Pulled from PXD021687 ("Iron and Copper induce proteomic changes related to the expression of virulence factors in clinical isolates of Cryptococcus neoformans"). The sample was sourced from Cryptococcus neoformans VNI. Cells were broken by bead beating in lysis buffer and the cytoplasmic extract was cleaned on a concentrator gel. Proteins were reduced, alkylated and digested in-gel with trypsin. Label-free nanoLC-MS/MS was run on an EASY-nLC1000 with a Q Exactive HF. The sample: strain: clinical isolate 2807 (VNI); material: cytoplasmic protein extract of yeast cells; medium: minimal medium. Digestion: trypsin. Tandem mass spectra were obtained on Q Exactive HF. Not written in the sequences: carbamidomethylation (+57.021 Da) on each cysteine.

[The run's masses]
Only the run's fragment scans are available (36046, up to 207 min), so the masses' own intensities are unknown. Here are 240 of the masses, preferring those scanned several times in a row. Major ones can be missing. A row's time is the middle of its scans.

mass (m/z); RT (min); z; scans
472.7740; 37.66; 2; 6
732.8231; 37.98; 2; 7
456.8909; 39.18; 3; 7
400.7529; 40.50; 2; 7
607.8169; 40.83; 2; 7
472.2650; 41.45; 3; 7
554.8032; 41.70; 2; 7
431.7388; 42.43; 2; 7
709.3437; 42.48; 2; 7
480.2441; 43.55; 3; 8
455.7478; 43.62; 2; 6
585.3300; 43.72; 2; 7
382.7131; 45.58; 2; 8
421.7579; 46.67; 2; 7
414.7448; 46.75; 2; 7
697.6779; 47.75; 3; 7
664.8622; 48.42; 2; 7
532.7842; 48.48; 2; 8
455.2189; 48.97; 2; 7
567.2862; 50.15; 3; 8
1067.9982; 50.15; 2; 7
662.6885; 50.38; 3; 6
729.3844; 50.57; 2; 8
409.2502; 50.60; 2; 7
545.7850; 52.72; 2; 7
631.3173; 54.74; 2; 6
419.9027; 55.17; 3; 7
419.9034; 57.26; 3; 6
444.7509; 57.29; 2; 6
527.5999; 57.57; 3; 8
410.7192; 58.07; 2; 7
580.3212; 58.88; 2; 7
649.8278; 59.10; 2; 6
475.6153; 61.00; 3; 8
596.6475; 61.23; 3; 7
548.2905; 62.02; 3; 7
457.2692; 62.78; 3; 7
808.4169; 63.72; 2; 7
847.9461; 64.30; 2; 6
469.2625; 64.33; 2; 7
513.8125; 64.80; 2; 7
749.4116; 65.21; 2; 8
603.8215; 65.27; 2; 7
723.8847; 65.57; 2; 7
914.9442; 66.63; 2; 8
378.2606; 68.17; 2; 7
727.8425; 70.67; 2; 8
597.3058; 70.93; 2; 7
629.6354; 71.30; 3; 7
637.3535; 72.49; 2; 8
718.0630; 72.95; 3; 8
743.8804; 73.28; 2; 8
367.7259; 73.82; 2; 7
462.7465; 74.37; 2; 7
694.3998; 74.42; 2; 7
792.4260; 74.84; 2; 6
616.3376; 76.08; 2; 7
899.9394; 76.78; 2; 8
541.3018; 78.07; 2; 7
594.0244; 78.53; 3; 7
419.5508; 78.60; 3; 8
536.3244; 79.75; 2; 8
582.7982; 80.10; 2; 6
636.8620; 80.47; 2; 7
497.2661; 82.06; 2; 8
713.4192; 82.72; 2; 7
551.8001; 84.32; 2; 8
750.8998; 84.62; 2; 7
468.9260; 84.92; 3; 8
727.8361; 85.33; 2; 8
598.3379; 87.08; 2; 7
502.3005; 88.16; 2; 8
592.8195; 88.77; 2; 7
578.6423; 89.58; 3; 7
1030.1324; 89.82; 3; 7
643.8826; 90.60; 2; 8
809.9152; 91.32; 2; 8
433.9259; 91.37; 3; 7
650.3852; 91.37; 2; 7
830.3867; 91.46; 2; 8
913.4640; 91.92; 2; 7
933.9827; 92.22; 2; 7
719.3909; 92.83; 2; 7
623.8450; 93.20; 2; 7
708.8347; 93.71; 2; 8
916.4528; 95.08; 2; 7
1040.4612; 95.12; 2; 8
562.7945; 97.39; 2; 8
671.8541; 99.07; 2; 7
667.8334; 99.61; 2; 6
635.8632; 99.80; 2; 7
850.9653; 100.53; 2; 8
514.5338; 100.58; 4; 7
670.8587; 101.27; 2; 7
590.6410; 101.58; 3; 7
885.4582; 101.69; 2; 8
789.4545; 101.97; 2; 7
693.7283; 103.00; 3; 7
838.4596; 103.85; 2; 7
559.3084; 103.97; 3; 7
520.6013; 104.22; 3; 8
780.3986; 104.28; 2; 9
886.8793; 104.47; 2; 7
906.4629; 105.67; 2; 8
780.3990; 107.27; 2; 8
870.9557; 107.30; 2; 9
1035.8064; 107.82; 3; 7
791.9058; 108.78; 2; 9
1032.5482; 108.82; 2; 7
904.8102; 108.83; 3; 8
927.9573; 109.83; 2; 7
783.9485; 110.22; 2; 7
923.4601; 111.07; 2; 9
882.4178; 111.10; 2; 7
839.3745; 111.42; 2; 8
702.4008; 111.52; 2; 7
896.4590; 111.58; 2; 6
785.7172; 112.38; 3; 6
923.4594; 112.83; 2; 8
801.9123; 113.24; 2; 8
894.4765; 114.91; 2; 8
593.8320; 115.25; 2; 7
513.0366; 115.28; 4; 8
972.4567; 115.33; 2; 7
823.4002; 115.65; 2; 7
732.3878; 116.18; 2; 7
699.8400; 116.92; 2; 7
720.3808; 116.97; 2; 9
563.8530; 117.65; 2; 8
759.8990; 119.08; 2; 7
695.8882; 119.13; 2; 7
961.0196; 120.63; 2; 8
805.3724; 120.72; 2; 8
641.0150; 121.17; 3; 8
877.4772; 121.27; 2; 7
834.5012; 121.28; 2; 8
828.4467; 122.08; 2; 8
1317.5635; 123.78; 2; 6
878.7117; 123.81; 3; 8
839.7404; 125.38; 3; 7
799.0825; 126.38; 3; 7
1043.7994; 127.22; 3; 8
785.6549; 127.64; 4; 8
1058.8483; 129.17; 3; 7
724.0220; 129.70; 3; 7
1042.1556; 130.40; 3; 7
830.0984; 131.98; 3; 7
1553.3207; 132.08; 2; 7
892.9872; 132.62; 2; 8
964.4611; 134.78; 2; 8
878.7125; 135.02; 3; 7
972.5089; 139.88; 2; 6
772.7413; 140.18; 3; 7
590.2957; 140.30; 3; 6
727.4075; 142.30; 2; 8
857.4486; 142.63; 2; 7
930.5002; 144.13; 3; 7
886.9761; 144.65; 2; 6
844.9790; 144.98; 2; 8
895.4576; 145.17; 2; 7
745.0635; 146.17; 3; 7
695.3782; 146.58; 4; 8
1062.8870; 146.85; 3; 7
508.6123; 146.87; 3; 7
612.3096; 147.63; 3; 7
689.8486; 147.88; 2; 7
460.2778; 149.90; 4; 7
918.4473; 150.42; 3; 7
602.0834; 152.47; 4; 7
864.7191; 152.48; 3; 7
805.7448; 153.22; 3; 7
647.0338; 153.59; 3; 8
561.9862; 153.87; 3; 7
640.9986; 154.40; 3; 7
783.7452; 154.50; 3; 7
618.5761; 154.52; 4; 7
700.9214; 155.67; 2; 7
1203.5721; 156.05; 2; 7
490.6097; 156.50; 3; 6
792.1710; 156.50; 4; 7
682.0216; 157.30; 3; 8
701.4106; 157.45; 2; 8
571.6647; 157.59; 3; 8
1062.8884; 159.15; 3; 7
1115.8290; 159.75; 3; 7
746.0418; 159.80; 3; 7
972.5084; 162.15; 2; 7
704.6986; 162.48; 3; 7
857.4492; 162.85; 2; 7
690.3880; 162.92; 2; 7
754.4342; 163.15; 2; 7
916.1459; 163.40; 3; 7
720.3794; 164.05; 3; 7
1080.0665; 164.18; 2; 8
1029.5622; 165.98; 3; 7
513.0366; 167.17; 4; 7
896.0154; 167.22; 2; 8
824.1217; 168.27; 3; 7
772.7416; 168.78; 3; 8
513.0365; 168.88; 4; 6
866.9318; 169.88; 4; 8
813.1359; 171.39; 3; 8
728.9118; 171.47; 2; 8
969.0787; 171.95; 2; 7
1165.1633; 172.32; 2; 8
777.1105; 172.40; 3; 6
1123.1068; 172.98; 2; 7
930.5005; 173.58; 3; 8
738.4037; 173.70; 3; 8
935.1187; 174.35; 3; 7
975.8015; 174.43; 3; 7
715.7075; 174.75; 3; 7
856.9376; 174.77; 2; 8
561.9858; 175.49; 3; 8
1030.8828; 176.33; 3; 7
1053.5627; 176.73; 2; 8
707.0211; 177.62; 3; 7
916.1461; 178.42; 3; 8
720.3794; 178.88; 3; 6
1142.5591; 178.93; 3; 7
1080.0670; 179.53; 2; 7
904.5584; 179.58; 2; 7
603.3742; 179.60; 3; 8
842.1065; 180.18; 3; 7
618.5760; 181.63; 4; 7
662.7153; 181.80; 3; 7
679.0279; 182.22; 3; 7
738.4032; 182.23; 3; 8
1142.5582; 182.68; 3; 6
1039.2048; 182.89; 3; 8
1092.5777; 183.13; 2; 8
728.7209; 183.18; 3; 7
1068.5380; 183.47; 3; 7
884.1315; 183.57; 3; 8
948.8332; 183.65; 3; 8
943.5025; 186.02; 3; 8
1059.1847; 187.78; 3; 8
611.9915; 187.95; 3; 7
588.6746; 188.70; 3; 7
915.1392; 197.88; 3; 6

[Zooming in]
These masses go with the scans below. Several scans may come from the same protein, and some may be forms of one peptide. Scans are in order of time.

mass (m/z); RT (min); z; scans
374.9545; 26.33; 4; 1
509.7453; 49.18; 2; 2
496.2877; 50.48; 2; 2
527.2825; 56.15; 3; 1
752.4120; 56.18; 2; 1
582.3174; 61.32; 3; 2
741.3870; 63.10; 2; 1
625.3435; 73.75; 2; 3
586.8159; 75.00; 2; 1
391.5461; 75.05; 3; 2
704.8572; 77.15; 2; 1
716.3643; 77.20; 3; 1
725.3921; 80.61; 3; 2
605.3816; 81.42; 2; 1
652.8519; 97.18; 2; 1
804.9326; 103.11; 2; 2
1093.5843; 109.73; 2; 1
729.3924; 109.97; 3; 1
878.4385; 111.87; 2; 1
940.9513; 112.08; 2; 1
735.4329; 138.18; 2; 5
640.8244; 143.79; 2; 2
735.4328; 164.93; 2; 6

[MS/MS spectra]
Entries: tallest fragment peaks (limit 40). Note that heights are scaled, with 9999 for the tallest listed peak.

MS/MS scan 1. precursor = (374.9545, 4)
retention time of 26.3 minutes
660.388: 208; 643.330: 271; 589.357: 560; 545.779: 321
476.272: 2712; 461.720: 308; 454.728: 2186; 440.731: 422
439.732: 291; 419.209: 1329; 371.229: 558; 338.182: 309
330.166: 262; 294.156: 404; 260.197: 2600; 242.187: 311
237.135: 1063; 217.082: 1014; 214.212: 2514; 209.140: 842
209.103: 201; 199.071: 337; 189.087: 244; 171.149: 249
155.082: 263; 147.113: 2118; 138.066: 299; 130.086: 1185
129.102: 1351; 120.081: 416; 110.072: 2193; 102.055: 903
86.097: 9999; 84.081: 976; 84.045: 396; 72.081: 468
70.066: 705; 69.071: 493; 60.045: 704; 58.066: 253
Leading candidate: HVTPHAHGAISEIK 0.99
Protein: Dipeptidyl-peptidase V (CNAG_07771, J9VRU3)
Fragment assignments: Imm-L/I 86.097, y4 476.272, y2 260.197, Imm-H 110.072, b9^2 454.728, y1 147.113, y1-H2O 129.102, b8^2 419.209, y1-NH3 130.086, b2 237.135, int SE 217.082, Imm-K-NH3 84.081, Imm-E 102.055, a2 209.140, Imm-P 70.066, Imm-S 60.045, y5 589.357, y3-H2O 371.229, Imm-V 72.081, Imm-E-H2O 84.045, int SE-H2O 199.071, b11-H2O^2 545.779, y2-H2O 242.187, b3 338.182, b6 643.330, int ISE 330.166, int SE-CO 189.087, y6 660.388, int HA 209.103

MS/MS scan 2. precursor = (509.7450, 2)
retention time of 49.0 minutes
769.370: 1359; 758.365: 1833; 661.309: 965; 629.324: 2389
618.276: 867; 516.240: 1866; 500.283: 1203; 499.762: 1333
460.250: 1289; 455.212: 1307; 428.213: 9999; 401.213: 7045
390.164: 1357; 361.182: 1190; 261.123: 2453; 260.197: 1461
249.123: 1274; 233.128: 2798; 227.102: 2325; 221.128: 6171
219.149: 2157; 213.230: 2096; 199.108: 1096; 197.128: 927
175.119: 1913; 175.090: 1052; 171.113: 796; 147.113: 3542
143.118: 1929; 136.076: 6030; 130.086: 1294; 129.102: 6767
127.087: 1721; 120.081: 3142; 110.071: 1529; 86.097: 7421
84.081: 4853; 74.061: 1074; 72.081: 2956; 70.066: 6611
Leading candidate: YPEIDPER 0.99
Protein: Dipeptidyl-peptidase V (CNAG_07771, J9VRU3)
Fragment assignments: y7^2 428.213, Imm-L/I 86.097, y3 401.213, Imm-P 70.066, Imm-Y 136.076, a2 233.128, b2 261.123, y5 629.324, int PE 227.102, y1 175.119, y4 516.240, y6 758.365, b3 390.164, int PEID 455.212, int PE-CO 199.108, b5 618.276

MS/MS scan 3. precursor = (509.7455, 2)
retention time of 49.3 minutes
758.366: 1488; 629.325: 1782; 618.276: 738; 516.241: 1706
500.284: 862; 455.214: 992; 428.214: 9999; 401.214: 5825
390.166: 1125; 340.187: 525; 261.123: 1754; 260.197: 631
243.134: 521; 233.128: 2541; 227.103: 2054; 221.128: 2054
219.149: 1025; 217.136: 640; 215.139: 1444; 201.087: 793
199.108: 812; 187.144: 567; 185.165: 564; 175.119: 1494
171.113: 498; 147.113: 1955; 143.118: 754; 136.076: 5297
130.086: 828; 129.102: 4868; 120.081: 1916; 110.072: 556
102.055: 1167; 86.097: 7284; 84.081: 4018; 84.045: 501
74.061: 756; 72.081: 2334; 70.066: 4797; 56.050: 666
The same precursor as scan 2 and at about the same time. Recurring here: that scan's b3, b5, y1, y3, y4, y5, y6 and y7^2.
Leading candidate: YPEIDPER 0.99
Protein: Dipeptidyl-peptidase V (CNAG_07771, J9VRU3)
Fragment assignments: y7^2 428.214, Imm-L/I 86.097, y3 401.214, Imm-Y 136.076, Imm-P 70.066, a2 233.128, int PE 227.103, y5 629.325, b2 261.123, y4 516.241, y1 175.119, y6 758.366, int EI-CO 215.139, Imm-E 102.055, b3 390.166, int PEID 455.214, int PE-CO 199.108, b5 618.276, int PEI 340.187, int EI 243.134, Imm-E-H2O 84.045

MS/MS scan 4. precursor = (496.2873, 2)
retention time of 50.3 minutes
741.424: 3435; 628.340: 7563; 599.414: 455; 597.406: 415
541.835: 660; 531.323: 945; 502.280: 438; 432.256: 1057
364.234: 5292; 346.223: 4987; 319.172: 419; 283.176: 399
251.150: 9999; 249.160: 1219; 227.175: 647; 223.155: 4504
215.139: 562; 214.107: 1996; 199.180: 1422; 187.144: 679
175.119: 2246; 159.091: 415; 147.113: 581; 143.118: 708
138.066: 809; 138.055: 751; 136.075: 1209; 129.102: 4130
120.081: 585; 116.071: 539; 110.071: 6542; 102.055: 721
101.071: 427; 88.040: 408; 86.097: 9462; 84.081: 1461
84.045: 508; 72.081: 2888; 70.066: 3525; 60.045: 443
Leading candidate: HLIPAIGDR 0.90
Protein: 6-phosphogluconate dehydrogenase NADP-binding domain-containing protein (CNAG_00275, J9VEI1)
Fragment assignments: b2 251.150, Imm-L/I 86.097, y6 628.340, Imm-H 110.071, b3 364.234, b3-H2O 346.223, a2 223.155, Imm-P 70.066, y7 741.424, y1 175.119, int LI-CO 199.180, int LI 227.175, Imm-D 88.040

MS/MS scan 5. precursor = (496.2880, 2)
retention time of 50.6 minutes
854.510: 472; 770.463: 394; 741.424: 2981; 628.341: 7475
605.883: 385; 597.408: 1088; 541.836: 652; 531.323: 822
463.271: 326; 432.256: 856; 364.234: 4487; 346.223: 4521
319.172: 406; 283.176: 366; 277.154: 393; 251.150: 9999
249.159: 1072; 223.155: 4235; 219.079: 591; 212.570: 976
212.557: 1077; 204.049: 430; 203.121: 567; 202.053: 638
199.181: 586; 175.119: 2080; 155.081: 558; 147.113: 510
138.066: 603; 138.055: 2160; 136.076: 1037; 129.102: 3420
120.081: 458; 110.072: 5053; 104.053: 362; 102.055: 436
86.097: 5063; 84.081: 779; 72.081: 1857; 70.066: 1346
The same precursor as scan 4 and at about the same time. Recurring here: scan 4's b2, b3, y1, y6 and y7.
Leading candidate: HLIPAIGDR 0.99
Protein: 6-phosphogluconate dehydrogenase NADP-binding domain-containing protein (CNAG_00275, J9VEI1)
Fragment assignments: b2 251.150, y6 628.341, Imm-L/I 86.097, Imm-H 110.072, b3-H2O 346.223, b3 364.234, a2 223.155, y7 741.424, y1 175.119, Imm-P 70.066, y8 854.510

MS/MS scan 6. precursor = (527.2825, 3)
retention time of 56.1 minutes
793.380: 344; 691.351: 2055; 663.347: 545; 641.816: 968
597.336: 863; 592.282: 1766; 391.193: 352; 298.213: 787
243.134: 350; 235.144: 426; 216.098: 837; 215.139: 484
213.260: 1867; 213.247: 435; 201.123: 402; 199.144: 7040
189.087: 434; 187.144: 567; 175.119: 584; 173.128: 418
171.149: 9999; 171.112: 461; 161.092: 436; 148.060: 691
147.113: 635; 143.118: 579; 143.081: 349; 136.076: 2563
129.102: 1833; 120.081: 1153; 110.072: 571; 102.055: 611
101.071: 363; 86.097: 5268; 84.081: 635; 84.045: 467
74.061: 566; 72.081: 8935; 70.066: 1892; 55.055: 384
Leading candidate: VVVVYDLESGKSER 0.90
Protein: Dipeptidyl-peptidase V (CNAG_07771, J9VRU3)
Fragment assignments: a2 171.149, Imm-V 72.081, b2 199.144, Imm-L/I 86.097, Imm-Y 136.076, y12^2 691.351, y10^2 592.282, y11^2 641.816, b3 298.213, Imm-K-NH3 84.081, Imm-E 102.055, y1 175.119, y6 663.347, int LE-CO 215.139, Imm-E-H2O 84.045, y3 391.193, int LE 243.134

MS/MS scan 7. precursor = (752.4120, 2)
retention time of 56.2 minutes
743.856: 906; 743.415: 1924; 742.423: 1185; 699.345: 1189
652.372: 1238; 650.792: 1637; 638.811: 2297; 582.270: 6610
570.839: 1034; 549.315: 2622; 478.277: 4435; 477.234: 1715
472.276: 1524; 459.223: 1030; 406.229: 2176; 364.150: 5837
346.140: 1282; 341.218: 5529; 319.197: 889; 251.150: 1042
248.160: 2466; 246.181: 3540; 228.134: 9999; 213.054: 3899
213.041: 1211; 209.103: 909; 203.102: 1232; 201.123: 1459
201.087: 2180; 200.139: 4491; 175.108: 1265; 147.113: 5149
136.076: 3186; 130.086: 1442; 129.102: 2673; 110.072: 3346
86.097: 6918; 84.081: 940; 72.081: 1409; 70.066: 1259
Leading candidate: EAYLATLNRPEVK 0.99
Protein: Dipeptidyl-peptidase V (CNAG_07771, J9VRU3)
Fragment assignments: Imm-L/I 86.097, b3 364.150, y1 147.113, y2 246.181, Imm-Y 136.076, y1-H2O 129.102, b2 201.087, b4 477.234, y4 472.276, y1-NH3 130.086, Imm-V 72.081, b3-H2O 346.140, Imm-P 70.066, y11^2 652.372, y6 742.423, y10^2 570.839, b4-H2O 459.223, Imm-K-NH3 84.081
Looks chimeric with: NLIHASDAFESATK [z=2] - b2 228.134, y2 248.160, y3 319.197, b3 341.218, y4 406.229, b4 478.277, b5 549.315

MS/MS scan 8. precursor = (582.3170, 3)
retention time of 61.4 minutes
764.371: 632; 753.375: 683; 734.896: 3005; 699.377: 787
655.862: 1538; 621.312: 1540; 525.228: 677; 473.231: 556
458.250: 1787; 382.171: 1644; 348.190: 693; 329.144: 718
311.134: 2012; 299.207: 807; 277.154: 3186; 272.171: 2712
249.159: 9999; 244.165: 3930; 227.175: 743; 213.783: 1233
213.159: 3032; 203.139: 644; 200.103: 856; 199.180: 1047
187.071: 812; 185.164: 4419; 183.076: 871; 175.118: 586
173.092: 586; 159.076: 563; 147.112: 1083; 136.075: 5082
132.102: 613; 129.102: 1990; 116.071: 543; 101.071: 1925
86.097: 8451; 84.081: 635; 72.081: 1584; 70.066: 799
Leading candidate: YIASPVFGRPPAAEAAK 0.80
Protein: 6-phosphogluconate dehydrogenase NADP-binding domain-containing protein (CNAG_00275, J9VEI1), if the peptide is right
Fragment assignments: a2 249.159, Imm-L/I 86.097, Imm-Y 136.075, b2 277.154, y15^2 734.896, y1-H2O 129.102, int FGRP 458.250, Imm-V 72.081, y13^2 655.862, y1 147.112, Imm-P 70.066, y14^2 699.377, b3 348.190, Imm-K-NH3 84.081, int AS 159.076

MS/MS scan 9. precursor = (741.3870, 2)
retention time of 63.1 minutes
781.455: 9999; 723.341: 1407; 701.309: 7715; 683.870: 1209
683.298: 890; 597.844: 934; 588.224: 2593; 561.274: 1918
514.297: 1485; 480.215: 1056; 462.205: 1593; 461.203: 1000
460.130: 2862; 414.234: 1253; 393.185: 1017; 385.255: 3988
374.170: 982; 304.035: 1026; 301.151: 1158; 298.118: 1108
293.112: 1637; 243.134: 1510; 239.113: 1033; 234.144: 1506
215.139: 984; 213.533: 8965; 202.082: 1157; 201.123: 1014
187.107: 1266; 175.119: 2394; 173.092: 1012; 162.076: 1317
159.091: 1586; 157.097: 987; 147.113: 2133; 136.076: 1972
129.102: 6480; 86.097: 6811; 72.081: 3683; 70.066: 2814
Leading candidate: DGDGDKIPAVEPLR 0.99
Protein: Dipeptidyl-peptidase V (CNAG_07771, J9VRU3)
Fragment assignments: y7 781.455, b7 701.309, Imm-L/I 86.097, y3 385.255, Imm-V 72.081, b5 460.130, Imm-P 70.066, b6 588.224, y1 175.119, y4 514.297, int GDKI 414.234, y13^2 683.870, int GDK 301.151, y11^2 597.844, b7-H2O 683.298

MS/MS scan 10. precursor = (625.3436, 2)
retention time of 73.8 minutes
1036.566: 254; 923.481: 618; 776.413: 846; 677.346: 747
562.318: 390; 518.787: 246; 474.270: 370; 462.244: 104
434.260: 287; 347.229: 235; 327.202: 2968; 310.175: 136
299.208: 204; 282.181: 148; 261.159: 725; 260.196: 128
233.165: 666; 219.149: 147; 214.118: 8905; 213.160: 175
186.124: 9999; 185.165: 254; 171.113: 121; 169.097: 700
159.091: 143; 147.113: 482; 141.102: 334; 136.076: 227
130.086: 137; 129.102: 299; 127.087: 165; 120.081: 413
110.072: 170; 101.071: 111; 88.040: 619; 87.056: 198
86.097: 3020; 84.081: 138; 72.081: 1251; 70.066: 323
Leading candidate: NVIFVDQSSLK 0.99
Protein: 6-phosphogluconate dehydrogenase NADP-binding domain-containing protein (CNAG_00275, J9VEI1)
Fragment assignments: a2 186.124, b2 214.118, Imm-L/I 86.097, b3 327.202, Imm-V 72.081, y7 776.413, y6 677.346, int IF 261.159, int IF-CO 233.165, Imm-D 88.040, y8 923.481, y1 147.113, Imm-F 120.081, y5 562.318, b4 474.270, y1-H2O 129.102, y4 434.260, int VI-CO 185.165, y9 1036.566, y9^2 518.787, y3 347.229, a3 299.208, a1 87.056, int VI 213.160, Imm-K-NH3 84.081, y1-NH3 130.086, b3-NH3 310.175, y2 260.196, Imm-Q 101.071, y8^2 462.244

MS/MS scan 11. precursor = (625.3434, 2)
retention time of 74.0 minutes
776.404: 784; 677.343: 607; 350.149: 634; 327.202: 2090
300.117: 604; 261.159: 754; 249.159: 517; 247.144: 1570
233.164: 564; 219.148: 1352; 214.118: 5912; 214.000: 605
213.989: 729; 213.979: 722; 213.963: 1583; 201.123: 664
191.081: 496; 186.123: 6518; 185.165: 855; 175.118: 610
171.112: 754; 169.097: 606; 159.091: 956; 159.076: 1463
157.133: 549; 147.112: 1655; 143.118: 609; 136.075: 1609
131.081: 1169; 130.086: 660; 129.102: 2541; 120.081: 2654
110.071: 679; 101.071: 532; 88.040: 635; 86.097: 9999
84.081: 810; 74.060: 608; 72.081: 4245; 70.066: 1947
The same precursor as scan 10 and at about the same time. Recurring here: that scan's b2, b3, y1 and y6.
Leading candidate: NVIFVDQSSLK 0.99
Protein: 6-phosphogluconate dehydrogenase NADP-binding domain-containing protein (CNAG_00275, J9VEI1)
Fragment assignments: Imm-L/I 86.097, a2 186.123, b2 214.118, Imm-V 72.081, Imm-F 120.081, y1-H2O 129.102, b3 327.202, y1 147.112, int FV 247.144, int FV-CO 219.148, Imm-K-NH3 84.081, int IF 261.159, int SL 201.123, y1-NH3 130.086, Imm-D 88.040, y6 677.343, int IF-CO 233.164, Imm-Q 101.071

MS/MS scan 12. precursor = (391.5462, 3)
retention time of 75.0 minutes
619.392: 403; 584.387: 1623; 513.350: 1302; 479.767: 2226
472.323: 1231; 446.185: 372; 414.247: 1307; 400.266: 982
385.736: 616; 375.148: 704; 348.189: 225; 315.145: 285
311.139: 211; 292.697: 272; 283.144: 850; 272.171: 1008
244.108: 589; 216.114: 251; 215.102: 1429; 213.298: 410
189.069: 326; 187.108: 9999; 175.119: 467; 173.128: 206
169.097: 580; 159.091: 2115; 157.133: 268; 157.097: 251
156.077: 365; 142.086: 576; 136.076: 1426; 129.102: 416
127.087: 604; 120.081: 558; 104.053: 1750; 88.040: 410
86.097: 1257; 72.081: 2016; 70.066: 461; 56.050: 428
Leading candidate: DVMGWALKPR 0.99
Protein: Dipeptidyl-peptidase V (CNAG_07771, J9VRU3)
Fragment assignments: a2 187.108, y8^2 479.767, Imm-W 159.091, Imm-V 72.081, Imm-M 104.053, y5 584.387, b2 215.102, y7^2 414.247, y4 513.350, Imm-L/I 86.097, y2 272.171, y3 400.266, int MGW 375.148, y6^2 385.736, int GW 244.108, y1 175.119, Imm-P 70.066, a1 88.040, int MGWA 446.185, int MG 189.069, int GWA 315.145, y5^2 292.697, int GW-CO 216.114

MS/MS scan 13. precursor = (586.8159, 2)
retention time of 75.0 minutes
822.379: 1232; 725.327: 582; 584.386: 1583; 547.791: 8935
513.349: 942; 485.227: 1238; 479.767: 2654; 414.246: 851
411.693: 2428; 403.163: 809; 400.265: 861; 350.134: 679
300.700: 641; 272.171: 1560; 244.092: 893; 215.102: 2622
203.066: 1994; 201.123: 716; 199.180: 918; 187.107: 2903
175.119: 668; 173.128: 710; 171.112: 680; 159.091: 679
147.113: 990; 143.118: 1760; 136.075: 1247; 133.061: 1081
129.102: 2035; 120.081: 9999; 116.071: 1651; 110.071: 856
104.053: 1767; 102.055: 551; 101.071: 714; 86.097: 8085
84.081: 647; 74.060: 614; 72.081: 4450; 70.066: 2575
Same neutral mass as scan 12, in a different charge state and at about the same time. Recurring here: scan 12's b2, y1, y2, y3, y4, y5, y7^2 and y8^2.
Leading candidate: DVMGWALKPR 0.99
Protein: Dipeptidyl-peptidase V (CNAG_07771, J9VRU3)
Fragment assignments: Imm-L/I 86.097, Imm-V 72.081, a2 187.107, y8^2 479.767, b2 215.102, Imm-P 70.066, Imm-M 104.053, y5 584.386, y2 272.171, y4 513.349, y3 400.265, y7^2 414.246, b4 403.163, Imm-W 159.091, y1 175.119, Imm-K-NH3 84.081

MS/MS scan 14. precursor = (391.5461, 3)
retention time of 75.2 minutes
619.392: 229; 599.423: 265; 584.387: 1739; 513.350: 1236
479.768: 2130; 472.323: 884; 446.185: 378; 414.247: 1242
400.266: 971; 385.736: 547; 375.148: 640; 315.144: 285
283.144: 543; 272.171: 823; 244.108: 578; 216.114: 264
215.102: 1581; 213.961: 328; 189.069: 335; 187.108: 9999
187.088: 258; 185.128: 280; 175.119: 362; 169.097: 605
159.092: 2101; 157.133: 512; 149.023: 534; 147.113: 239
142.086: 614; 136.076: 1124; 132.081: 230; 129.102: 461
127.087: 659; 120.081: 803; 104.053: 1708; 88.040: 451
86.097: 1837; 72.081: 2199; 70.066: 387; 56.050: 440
Same precursor as scan 12 and at about the same time. Recurring here: scan 12's y1, y2, y3, y4, y5, y6^2, y7^2 and y8^2.
Leading candidate: DVMGWALKPR 0.99
Protein: Dipeptidyl-peptidase V (CNAG_07771, J9VRU3)
Fragment assignments: a2 187.108, Imm-V 72.081, y8^2 479.768, Imm-W 159.092, Imm-L/I 86.097, y5 584.387, Imm-M 104.053, b2 215.102, y7^2 414.247, y4 513.350, y3 400.266, y2 272.171, int MGW 375.148, int GW 244.108, y6^2 385.736, int AL-CO 157.133, a1 88.040, Imm-P 70.066, int MGWA 446.185, y1 175.119, int MG 189.069, int GWA 315.144, int AL 185.128, int GW-CO 216.114

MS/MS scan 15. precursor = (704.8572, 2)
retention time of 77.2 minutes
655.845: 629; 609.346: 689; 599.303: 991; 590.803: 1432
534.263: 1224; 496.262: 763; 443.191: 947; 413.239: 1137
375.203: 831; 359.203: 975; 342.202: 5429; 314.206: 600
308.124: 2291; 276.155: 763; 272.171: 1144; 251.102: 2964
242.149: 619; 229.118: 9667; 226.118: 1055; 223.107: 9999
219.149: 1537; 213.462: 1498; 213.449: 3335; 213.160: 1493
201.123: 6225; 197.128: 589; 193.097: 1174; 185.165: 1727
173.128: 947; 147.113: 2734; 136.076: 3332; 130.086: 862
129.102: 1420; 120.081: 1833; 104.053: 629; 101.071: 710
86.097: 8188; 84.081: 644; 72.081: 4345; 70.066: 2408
Leading candidate: DLLAGYHYSLEK 0.90
Protein: Dipeptidyl-peptidase V (CNAG_07771, J9VRU3)
Fragment assignments: int YS-CO 223.107, b2 229.118, Imm-L/I 86.097, a2 201.123, b3 342.202, Imm-Y 136.076, int YS 251.102, y1 147.113, y10^2 590.803, y1-H2O 129.102, y9^2 534.263, b4 413.239, y1-NH3 130.086, y2 276.155, Imm-K-NH3 84.081, int LAG 242.149, a3 314.206

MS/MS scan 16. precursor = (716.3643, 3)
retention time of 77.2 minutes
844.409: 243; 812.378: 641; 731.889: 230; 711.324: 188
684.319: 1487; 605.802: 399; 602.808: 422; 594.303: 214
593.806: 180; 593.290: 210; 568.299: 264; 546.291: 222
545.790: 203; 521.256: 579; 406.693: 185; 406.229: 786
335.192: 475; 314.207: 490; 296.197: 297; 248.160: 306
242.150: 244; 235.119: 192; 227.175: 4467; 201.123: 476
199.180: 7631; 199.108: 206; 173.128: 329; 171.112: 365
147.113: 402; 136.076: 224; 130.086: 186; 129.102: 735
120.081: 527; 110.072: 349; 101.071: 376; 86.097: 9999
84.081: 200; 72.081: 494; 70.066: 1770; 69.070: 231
Leading candidate: ILSFPHGANPTSLQYDASTK 0.99
Protein: Dipeptidyl-peptidase V (CNAG_07771, J9VRU3)
Fragment assignments: Imm-L/I 86.097, a2 199.180, b2 227.175, Imm-P 70.066, y6 684.319, y4 406.229, y1-H2O 129.102, y7 812.378, y5 521.256, Imm-F 120.081, b3 314.207, int LS 201.123, y3 335.192, b12-H2O^2 602.808, y1 147.113, y11^2 605.802, Imm-Q 101.071, int PT-CO 171.112, Imm-H 110.072, int LS-CO 173.128, y2 248.160, b3-H2O 296.197, b11^2 568.299, int LQ 242.150, Imm-Y 136.076, int PT 199.108, Imm-K-NH3 84.081, int PH 235.119, y1-NH3 130.086, y7^2 406.693

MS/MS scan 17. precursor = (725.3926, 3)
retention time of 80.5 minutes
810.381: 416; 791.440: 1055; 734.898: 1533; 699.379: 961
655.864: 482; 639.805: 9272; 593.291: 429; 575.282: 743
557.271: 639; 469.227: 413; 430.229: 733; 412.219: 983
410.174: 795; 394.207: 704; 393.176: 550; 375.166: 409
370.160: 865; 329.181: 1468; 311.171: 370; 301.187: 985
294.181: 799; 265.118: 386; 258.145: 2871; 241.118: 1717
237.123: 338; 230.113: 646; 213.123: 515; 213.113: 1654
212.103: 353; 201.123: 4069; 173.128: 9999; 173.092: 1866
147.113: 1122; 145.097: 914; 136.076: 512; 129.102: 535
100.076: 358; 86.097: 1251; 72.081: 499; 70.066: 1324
Leading candidate: SIGATYIASPVFGRPPAAEAAK 0.90
Protein: 6-phosphogluconate dehydrogenase NADP-binding domain-containing protein (CNAG_00275, J9VEI1)
Fragment assignments: a2 173.128, b2 201.123, b3 258.145, int AT 173.092, y15^2 734.898, b4 329.181, Imm-P 70.066, Imm-L/I 86.097, y1 147.113, y16^2 791.440, a4 301.187, b5-H2O 412.219, y14^2 699.379, y3^2 145.097, b6-H2O 575.282, b5 430.229, int GAT 230.113, int GATY 393.176, y1-H2O 129.102, Imm-Y 136.076, Imm-V 72.081, y13^2 655.864, b6 593.291, int TY 265.118, b4-H2O 311.171, int GAT-H2O 212.103, int TY-CO 237.123

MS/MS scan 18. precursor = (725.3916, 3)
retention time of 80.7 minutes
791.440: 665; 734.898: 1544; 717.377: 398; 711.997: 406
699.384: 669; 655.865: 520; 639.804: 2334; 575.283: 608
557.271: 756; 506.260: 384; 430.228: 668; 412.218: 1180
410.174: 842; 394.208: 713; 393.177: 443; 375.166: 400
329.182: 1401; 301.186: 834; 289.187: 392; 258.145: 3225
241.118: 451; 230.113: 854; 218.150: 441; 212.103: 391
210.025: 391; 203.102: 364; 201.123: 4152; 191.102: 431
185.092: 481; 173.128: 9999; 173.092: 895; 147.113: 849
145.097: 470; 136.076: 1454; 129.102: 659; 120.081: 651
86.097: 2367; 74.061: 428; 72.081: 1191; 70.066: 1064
Same precursor as scan 17 and at about the same time. Recurring here: scan 17's b4, b5, y1, y3^2, y13^2, y14^2, y15^2 and y16^2.
Leading candidate: SIGATYIASPVFGRPPAAEAAK 0.99
Protein: 6-phosphogluconate dehydrogenase NADP-binding domain-containing protein (CNAG_00275, J9VEI1)
Fragment assignments: a2 173.128, b2 201.123, b3 258.145, Imm-L/I 86.097, y15^2 734.898, Imm-Y 136.076, b4 329.182, Imm-V 72.081, b5-H2O 412.218, Imm-P 70.066, int AT 173.092, int GAT 230.113, y1 147.113, a4 301.186, y14^2 699.384, b5 430.228, y16^2 791.440, y1-H2O 129.102, Imm-F 120.081, b6-H2O 575.283, y13^2 655.865, int SP 185.092, y3^2 145.097, int GATY 393.177, y2 218.150, y1^2 74.061, y3 289.187, int GAT-H2O 212.103

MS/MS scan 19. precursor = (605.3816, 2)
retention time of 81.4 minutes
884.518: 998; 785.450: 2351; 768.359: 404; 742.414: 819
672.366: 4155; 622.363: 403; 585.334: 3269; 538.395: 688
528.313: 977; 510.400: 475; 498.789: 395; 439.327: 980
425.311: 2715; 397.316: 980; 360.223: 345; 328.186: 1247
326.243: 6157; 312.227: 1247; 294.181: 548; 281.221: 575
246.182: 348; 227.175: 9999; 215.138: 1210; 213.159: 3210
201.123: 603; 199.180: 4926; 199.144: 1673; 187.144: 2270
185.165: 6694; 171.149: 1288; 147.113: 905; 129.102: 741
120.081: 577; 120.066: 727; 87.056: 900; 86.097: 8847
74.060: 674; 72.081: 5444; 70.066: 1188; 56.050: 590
Leading candidate: LLVVLSGPANVK 0.99
Protein: 6-phosphogluconate dehydrogenase NADP-binding domain-containing protein (CNAG_00275, J9VEI1)
Fragment assignments: b2 227.175, Imm-L/I 86.097, int LV-CO 185.165, b3 326.243, Imm-V 72.081, a2 199.180, y7 672.366, y6 585.334, int LV 213.159, b4 425.311, y8 785.450, int VV 199.144, int VV-CO 171.149, int LVV 312.227, Imm-P 70.066, y9 884.518, a4 397.316, y5 528.313, y1 147.113, Imm-N 87.056, y1-H2O 129.102, b5 538.395, int LS 201.123, a5 510.400, y2 246.182, y3 360.223

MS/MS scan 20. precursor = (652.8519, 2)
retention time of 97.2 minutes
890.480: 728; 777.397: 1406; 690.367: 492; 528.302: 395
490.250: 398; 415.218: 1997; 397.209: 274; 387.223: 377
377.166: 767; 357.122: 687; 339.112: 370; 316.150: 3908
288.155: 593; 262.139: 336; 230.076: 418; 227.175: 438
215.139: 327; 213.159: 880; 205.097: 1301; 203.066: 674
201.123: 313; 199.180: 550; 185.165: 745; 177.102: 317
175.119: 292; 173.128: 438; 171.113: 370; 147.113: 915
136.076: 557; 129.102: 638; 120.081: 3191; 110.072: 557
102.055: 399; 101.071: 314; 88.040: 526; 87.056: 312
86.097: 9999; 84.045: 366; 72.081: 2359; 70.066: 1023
Leading candidate: SDIVLSSLIDDK 0.99
Protein: 6-phosphogluconate dehydrogenase NADP-binding domain-containing protein (CNAG_00275, J9VEI1)
Fragment assignments: Imm-L/I 86.097, b3 316.150, Imm-V 72.081, b4 415.218, y7 777.397, y1 147.113, int IV 213.159, y3 377.166, int IV-CO 185.165, y8 890.480, b2 203.066, y1-H2O 129.102, a3 288.155, int LI-CO 199.180, Imm-D 88.040, y6 690.367, int LS-CO 173.128, int LI 227.175, y4 490.250, b5 528.302, a4 387.223, y2 262.139, int LS 201.123, b4-H2O 397.209

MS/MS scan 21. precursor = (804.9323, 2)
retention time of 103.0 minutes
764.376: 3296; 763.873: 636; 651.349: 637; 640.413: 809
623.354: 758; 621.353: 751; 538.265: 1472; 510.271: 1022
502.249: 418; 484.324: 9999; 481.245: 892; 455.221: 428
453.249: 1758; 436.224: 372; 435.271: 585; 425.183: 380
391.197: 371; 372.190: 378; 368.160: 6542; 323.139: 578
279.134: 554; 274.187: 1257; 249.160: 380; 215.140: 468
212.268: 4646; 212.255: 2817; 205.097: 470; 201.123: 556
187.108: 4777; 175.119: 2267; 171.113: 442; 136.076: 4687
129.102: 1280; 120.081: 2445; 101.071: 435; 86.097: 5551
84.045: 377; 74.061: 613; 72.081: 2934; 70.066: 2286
Leading candidate: FGYIGLGNM(+15.99)GVPIVR 0.99
Protein: 6-phosphogluconate dehydrogenase NADP-binding domain-containing protein (CNAG_00275, J9VEI1)
Fragment assignments: y4 484.324, b3 368.160, Imm-L/I 86.097, Imm-Y 136.076, Imm-V 72.081, Imm-F 120.081, Imm-P 70.066, y1 175.119, a4 453.249, b5 538.265, y2 274.187, a5 510.271, b4 481.245, y6 640.413, a6 623.354, y12^2 621.353, b6 651.349, b2 205.097, int IG 171.113, int GYIG 391.197

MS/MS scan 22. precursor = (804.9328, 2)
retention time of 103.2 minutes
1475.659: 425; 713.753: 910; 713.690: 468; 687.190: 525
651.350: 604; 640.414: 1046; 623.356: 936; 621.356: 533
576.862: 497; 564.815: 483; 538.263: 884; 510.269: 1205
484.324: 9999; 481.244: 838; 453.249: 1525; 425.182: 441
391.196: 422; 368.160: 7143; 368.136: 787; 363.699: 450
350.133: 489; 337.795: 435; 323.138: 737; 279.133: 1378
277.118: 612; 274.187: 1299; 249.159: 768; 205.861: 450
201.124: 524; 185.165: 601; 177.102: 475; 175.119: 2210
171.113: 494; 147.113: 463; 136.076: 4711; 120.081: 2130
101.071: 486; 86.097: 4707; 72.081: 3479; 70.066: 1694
Same precursor as scan 21 and at about the same time. Shared peaks include scan 21's b4, b5, b6, y1, y2, y4, y6 and y12^2.
Leading candidate: FGYIGLGNM(+15.99)GVPIVR 0.99
Protein: 6-phosphogluconate dehydrogenase NADP-binding domain-containing protein (CNAG_00275, J9VEI1)
Fragment assignments: y4 484.324, b3 368.160, Imm-Y 136.076, Imm-L/I 86.097, Imm-V 72.081, y1 175.119, Imm-F 120.081, Imm-P 70.066, a4 453.249, y2 274.187, a5 510.269, y6 640.414, a6 623.356, b5 538.263, b4 481.244, b6 651.350, y12^2 621.356, int IG 171.113, y11^2 564.815, a2 177.102, int GYIG 391.196

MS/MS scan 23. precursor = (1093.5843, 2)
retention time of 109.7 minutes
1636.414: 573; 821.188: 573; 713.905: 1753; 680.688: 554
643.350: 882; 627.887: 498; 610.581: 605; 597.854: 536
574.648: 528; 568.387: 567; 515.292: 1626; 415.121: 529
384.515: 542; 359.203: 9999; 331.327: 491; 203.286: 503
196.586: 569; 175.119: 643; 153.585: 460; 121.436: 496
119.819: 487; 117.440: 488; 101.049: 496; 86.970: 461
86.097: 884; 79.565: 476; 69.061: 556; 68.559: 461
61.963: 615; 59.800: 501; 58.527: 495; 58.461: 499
Leading candidate: LENSQGLGAFTALQLQGVPSR 0.60
Protein: Dipeptidyl-peptidase V (CNAG_07771, J9VRU3), if the peptide is right
Fragment assignments: y3 359.203, y14-H2O^2 713.905, y5 515.292, Imm-L/I 86.097, y6 643.350, y1 175.119

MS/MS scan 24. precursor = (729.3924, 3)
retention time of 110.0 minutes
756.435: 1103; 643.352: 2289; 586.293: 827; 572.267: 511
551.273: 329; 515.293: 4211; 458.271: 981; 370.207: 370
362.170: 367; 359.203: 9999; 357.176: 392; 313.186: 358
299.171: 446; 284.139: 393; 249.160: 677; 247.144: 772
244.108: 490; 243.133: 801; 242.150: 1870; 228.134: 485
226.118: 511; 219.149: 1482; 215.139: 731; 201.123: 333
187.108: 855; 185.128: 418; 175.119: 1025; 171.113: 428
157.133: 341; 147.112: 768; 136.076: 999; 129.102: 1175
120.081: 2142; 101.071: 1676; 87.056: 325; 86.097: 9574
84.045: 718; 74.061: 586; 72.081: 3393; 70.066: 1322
Leading candidate: LENSQGLGAFTALQLQGVPSR 0.90
Protein: Dipeptidyl-peptidase V (CNAG_07771, J9VRU3)
Fragment assignments: y3 359.203, Imm-L/I 86.097, y5 515.293, Imm-V 72.081, y6 643.352, Imm-F 120.081, int LQ 242.150, Imm-Q 101.071, Imm-P 70.066, y7 756.435, y1 175.119, y4 458.271, b2 243.133, a2 215.139, Imm-E-H2O 84.045, Imm-T 74.061, b5 572.267, int GLG 228.134, int QGL 299.171, int GL 171.113, int AL 185.128, b3 357.176, y7-NH3^2 370.207, int ALQ 313.186, int AL-CO 157.133, Imm-N 87.056

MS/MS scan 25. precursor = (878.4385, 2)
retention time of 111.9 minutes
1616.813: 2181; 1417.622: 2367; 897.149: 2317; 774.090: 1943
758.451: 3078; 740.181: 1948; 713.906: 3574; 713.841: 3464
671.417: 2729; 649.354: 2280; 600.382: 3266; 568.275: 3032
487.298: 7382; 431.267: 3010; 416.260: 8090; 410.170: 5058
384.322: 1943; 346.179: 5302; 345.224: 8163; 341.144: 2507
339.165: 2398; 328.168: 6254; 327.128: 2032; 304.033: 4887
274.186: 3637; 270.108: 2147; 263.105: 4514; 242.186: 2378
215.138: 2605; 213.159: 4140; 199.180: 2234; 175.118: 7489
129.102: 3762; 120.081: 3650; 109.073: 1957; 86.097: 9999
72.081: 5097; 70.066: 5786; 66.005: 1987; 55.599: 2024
Leading candidate: ELGGPDQDWSALAAAVR 0.99
Protein: 6-phosphogluconate dehydrogenase NADP-binding domain-containing protein (CNAG_00275, J9VEI1)
Fragment assignments: Imm-L/I 86.097, y3 345.224, y4 416.260, y1 175.118, y5 487.298, Imm-P 70.066, Imm-V 72.081, y2 274.186, y6 600.382, y8 758.451, y7 671.417, a2 215.138, int PDQ 341.144, b4-H2O 339.165, int GPD 270.108, int GGPD 327.128

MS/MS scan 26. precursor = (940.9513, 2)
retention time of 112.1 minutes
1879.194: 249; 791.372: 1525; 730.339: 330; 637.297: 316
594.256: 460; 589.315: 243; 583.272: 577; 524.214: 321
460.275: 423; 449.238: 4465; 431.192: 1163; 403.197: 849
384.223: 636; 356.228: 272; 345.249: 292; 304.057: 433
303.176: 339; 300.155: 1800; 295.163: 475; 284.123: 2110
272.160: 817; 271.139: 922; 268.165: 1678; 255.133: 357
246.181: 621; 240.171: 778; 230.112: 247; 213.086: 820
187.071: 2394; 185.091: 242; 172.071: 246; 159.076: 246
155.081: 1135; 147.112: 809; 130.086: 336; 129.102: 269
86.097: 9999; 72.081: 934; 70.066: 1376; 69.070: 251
Leading candidate: DAIPDAFYADNVEDVVK 0.99
Protein: 6-phosphogluconate dehydrogenase NADP-binding domain-containing protein (CNAG_00275, J9VEI1)
Fragment assignments: Imm-L/I 86.097, b2 187.071, int PDA 284.123, b3 300.155, y14^2 791.372, Imm-P 70.066, int PDAF 431.192, Imm-V 72.081, int PD 213.086, a3 272.160, y1 147.112, y2 246.181, b6 583.272, int PDAFY 594.256, y4 460.275, y1-NH3 130.086, b7 730.339, y3 345.249, y1-H2O 129.102, a2 159.076, y5 589.315, int PD-CO 185.091

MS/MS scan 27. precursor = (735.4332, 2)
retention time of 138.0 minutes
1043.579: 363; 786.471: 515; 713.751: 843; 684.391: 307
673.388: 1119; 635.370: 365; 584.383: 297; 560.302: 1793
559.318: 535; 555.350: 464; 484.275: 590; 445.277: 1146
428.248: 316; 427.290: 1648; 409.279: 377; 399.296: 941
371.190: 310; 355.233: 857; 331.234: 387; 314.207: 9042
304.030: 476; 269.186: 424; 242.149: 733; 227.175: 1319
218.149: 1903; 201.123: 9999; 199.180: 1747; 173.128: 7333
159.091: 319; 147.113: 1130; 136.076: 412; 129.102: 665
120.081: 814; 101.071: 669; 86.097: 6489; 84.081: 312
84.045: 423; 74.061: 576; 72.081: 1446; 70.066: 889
Leading candidate: unidentified

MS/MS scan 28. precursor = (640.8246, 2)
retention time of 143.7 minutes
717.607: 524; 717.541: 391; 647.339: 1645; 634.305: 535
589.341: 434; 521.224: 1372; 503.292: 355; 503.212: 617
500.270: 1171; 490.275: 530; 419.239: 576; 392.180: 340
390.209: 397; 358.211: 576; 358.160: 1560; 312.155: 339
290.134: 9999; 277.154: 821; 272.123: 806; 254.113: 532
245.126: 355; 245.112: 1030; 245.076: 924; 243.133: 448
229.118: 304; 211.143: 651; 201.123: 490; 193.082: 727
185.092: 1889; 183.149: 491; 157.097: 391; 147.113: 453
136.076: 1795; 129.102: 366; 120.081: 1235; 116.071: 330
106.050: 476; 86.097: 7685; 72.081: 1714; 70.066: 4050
Leading candidate: EDIYLFPLPSS 0.99
Protein: Dipeptidyl-peptidase V (CNAG_07771, J9VRU3)
Fragment assignments: y3 290.134, Imm-L/I 86.097, Imm-P 70.066, int PS 185.092, Imm-Y 136.076, y6 647.339, b3 358.160, b4 521.224, Imm-F 120.081, y5 500.270, b2 245.076, int IY 277.154, y3-H2O 272.123, y2 193.082, int PL 211.143, b4-H2O 503.212, int LFP 358.211, b5 634.305, int PL-CO 183.149, int DI-CO 201.123, y1 106.050, int PS-CO 157.097, int FP 245.126, int DIY 392.180, int DI 229.118

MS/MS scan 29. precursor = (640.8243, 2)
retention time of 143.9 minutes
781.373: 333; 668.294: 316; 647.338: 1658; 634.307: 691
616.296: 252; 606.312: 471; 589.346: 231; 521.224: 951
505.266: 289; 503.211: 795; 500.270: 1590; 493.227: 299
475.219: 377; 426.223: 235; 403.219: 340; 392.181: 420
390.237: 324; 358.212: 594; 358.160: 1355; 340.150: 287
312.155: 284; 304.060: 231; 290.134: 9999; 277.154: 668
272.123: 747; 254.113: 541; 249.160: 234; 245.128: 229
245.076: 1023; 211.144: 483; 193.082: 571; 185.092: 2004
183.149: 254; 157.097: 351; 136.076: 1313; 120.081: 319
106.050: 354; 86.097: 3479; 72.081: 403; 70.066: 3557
Same precursor as scan 28 and at about the same time. Recurring here: that scan's b3, b4, b5, y1, y2, y3, y5 and y6.
Leading candidate: EDIYLFPLPSS 0.99
Protein: Dipeptidyl-peptidase V (CNAG_07771, J9VRU3)
Fragment assignments: y3 290.134, Imm-P 70.066, Imm-L/I 86.097, int PS 185.092, y6 647.338, y5 500.270, b3 358.160, Imm-Y 136.076, b2 245.076, b4 521.224, b4-H2O 503.211, y3-H2O 272.123, b5 634.307, int IY 277.154, int LFP 358.212, y2 193.082, int PL 211.144, a5 606.312, int DIY 392.181, y1 106.050, int PS-CO 157.097, y4 403.219, b6 781.373, int IYL 390.237, Imm-F 120.081, a4 493.227, int DIYL 505.266, b3-H2O 340.150, int PL-CO 183.149, b5-H2O 616.296, int IY-CO 249.160, int FP 245.128

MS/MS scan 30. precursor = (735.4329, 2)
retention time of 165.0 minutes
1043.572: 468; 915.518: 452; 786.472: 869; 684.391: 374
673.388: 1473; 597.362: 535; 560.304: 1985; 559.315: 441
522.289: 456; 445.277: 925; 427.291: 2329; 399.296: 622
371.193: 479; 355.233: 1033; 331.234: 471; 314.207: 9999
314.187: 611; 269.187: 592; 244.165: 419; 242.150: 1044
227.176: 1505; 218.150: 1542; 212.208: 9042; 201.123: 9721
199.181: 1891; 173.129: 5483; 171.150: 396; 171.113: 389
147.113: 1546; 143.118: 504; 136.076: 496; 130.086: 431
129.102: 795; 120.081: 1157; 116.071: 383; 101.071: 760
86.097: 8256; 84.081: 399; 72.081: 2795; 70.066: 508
Leading candidate: no reliable match

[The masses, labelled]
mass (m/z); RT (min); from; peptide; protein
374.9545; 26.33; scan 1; HVTPHAHGAISEIK; Dipeptidyl-peptidase V (J9VRU3)
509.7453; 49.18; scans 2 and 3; YPEIDPER; Dipeptidyl-peptidase V (J9VRU3)
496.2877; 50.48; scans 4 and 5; HLIPAIGDR; 6-phosphogluconate dehydrogenase NADP-binding domain-containing protein (J9VEI1)
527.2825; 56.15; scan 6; VVVVYDLESGKSER; Dipeptidyl-peptidase V (J9VRU3)
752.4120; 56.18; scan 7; EAYLATLNRPEVK; Dipeptidyl-peptidase V (J9VRU3)
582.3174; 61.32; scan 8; YIASPVFGRPPAAEAAK (uncertain); 6-phosphogluconate dehydrogenase NADP-binding domain-containing protein (J9VEI1), if the peptide is right
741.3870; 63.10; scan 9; DGDGDKIPAVEPLR; Dipeptidyl-peptidase V (J9VRU3)
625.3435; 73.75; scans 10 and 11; NVIFVDQSSLK; 6-phosphogluconate dehydrogenase NADP-binding domain-containing protein (J9VEI1)
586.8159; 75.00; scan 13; DVMGWALKPR; Dipeptidyl-peptidase V (J9VRU3)
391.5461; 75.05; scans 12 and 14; DVMGWALKPR; Dipeptidyl-peptidase V (J9VRU3)
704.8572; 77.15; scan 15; DLLAGYHYSLEK; Dipeptidyl-peptidase V (J9VRU3)
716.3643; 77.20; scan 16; ILSFPHGANPTSLQYDASTK; Dipeptidyl-peptidase V (J9VRU3)
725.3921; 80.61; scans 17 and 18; SIGATYIASPVFGRPPAAEAAK; 6-phosphogluconate dehydrogenase NADP-binding domain-containing protein (J9VEI1)
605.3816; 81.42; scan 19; LLVVLSGPANVK; 6-phosphogluconate dehydrogenase NADP-binding domain-containing protein (J9VEI1)
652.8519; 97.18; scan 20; SDIVLSSLIDDK; 6-phosphogluconate dehydrogenase NADP-binding domain-containing protein (J9VEI1)
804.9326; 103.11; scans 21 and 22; FGYIGLGNM(+15.99)GVPIVR; 6-phosphogluconate dehydrogenase NADP-binding domain-containing protein (J9VEI1)
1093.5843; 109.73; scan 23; LENSQGLGAFTALQLQGVPSR (uncertain); Dipeptidyl-peptidase V (J9VRU3), if the peptide is right
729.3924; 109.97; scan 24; LENSQGLGAFTALQLQGVPSR; Dipeptidyl-peptidase V (J9VRU3)
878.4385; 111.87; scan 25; ELGGPDQDWSALAAAVR; 6-phosphogluconate dehydrogenase NADP-binding domain-containing protein (J9VEI1)
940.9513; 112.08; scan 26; DAIPDAFYADNVEDVVK; 6-phosphogluconate dehydrogenase NADP-binding domain-containing protein (J9VEI1)
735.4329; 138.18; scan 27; unknown; -
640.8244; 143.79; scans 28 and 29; EDIYLFPLPSS; Dipeptidyl-peptidase V (J9VRU3)
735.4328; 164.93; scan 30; unknown; -

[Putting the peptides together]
- Scans 1, 2, 3, 6, 7, 9, 12, 13, 14, 15, 16, 24, 28 and 29: 10 peptides of Dipeptidyl-peptidase V (CNAG_07771, J9VRU3). These scans cover residues 62-74, 135-154, 282-292, 302-315, 339-352, 451-464, 495-504, 578-597 and 689-709 of its 756 residues. Scan 23 may belong here too.
- Scans 4, 5, 10, 11, 17, 18, 19, 20, 21, 22, 25 and 26: 8 peptides of 6-phosphogluconate dehydrogenase NADP-binding domain-containing protein (CNAG_00275, J9VEI1). These scans cover residues 5-19, 48-64, 66-77, 94-104, 117-150, 156-164 and 281-297 of its 317 residues. Scan 8 may belong here too.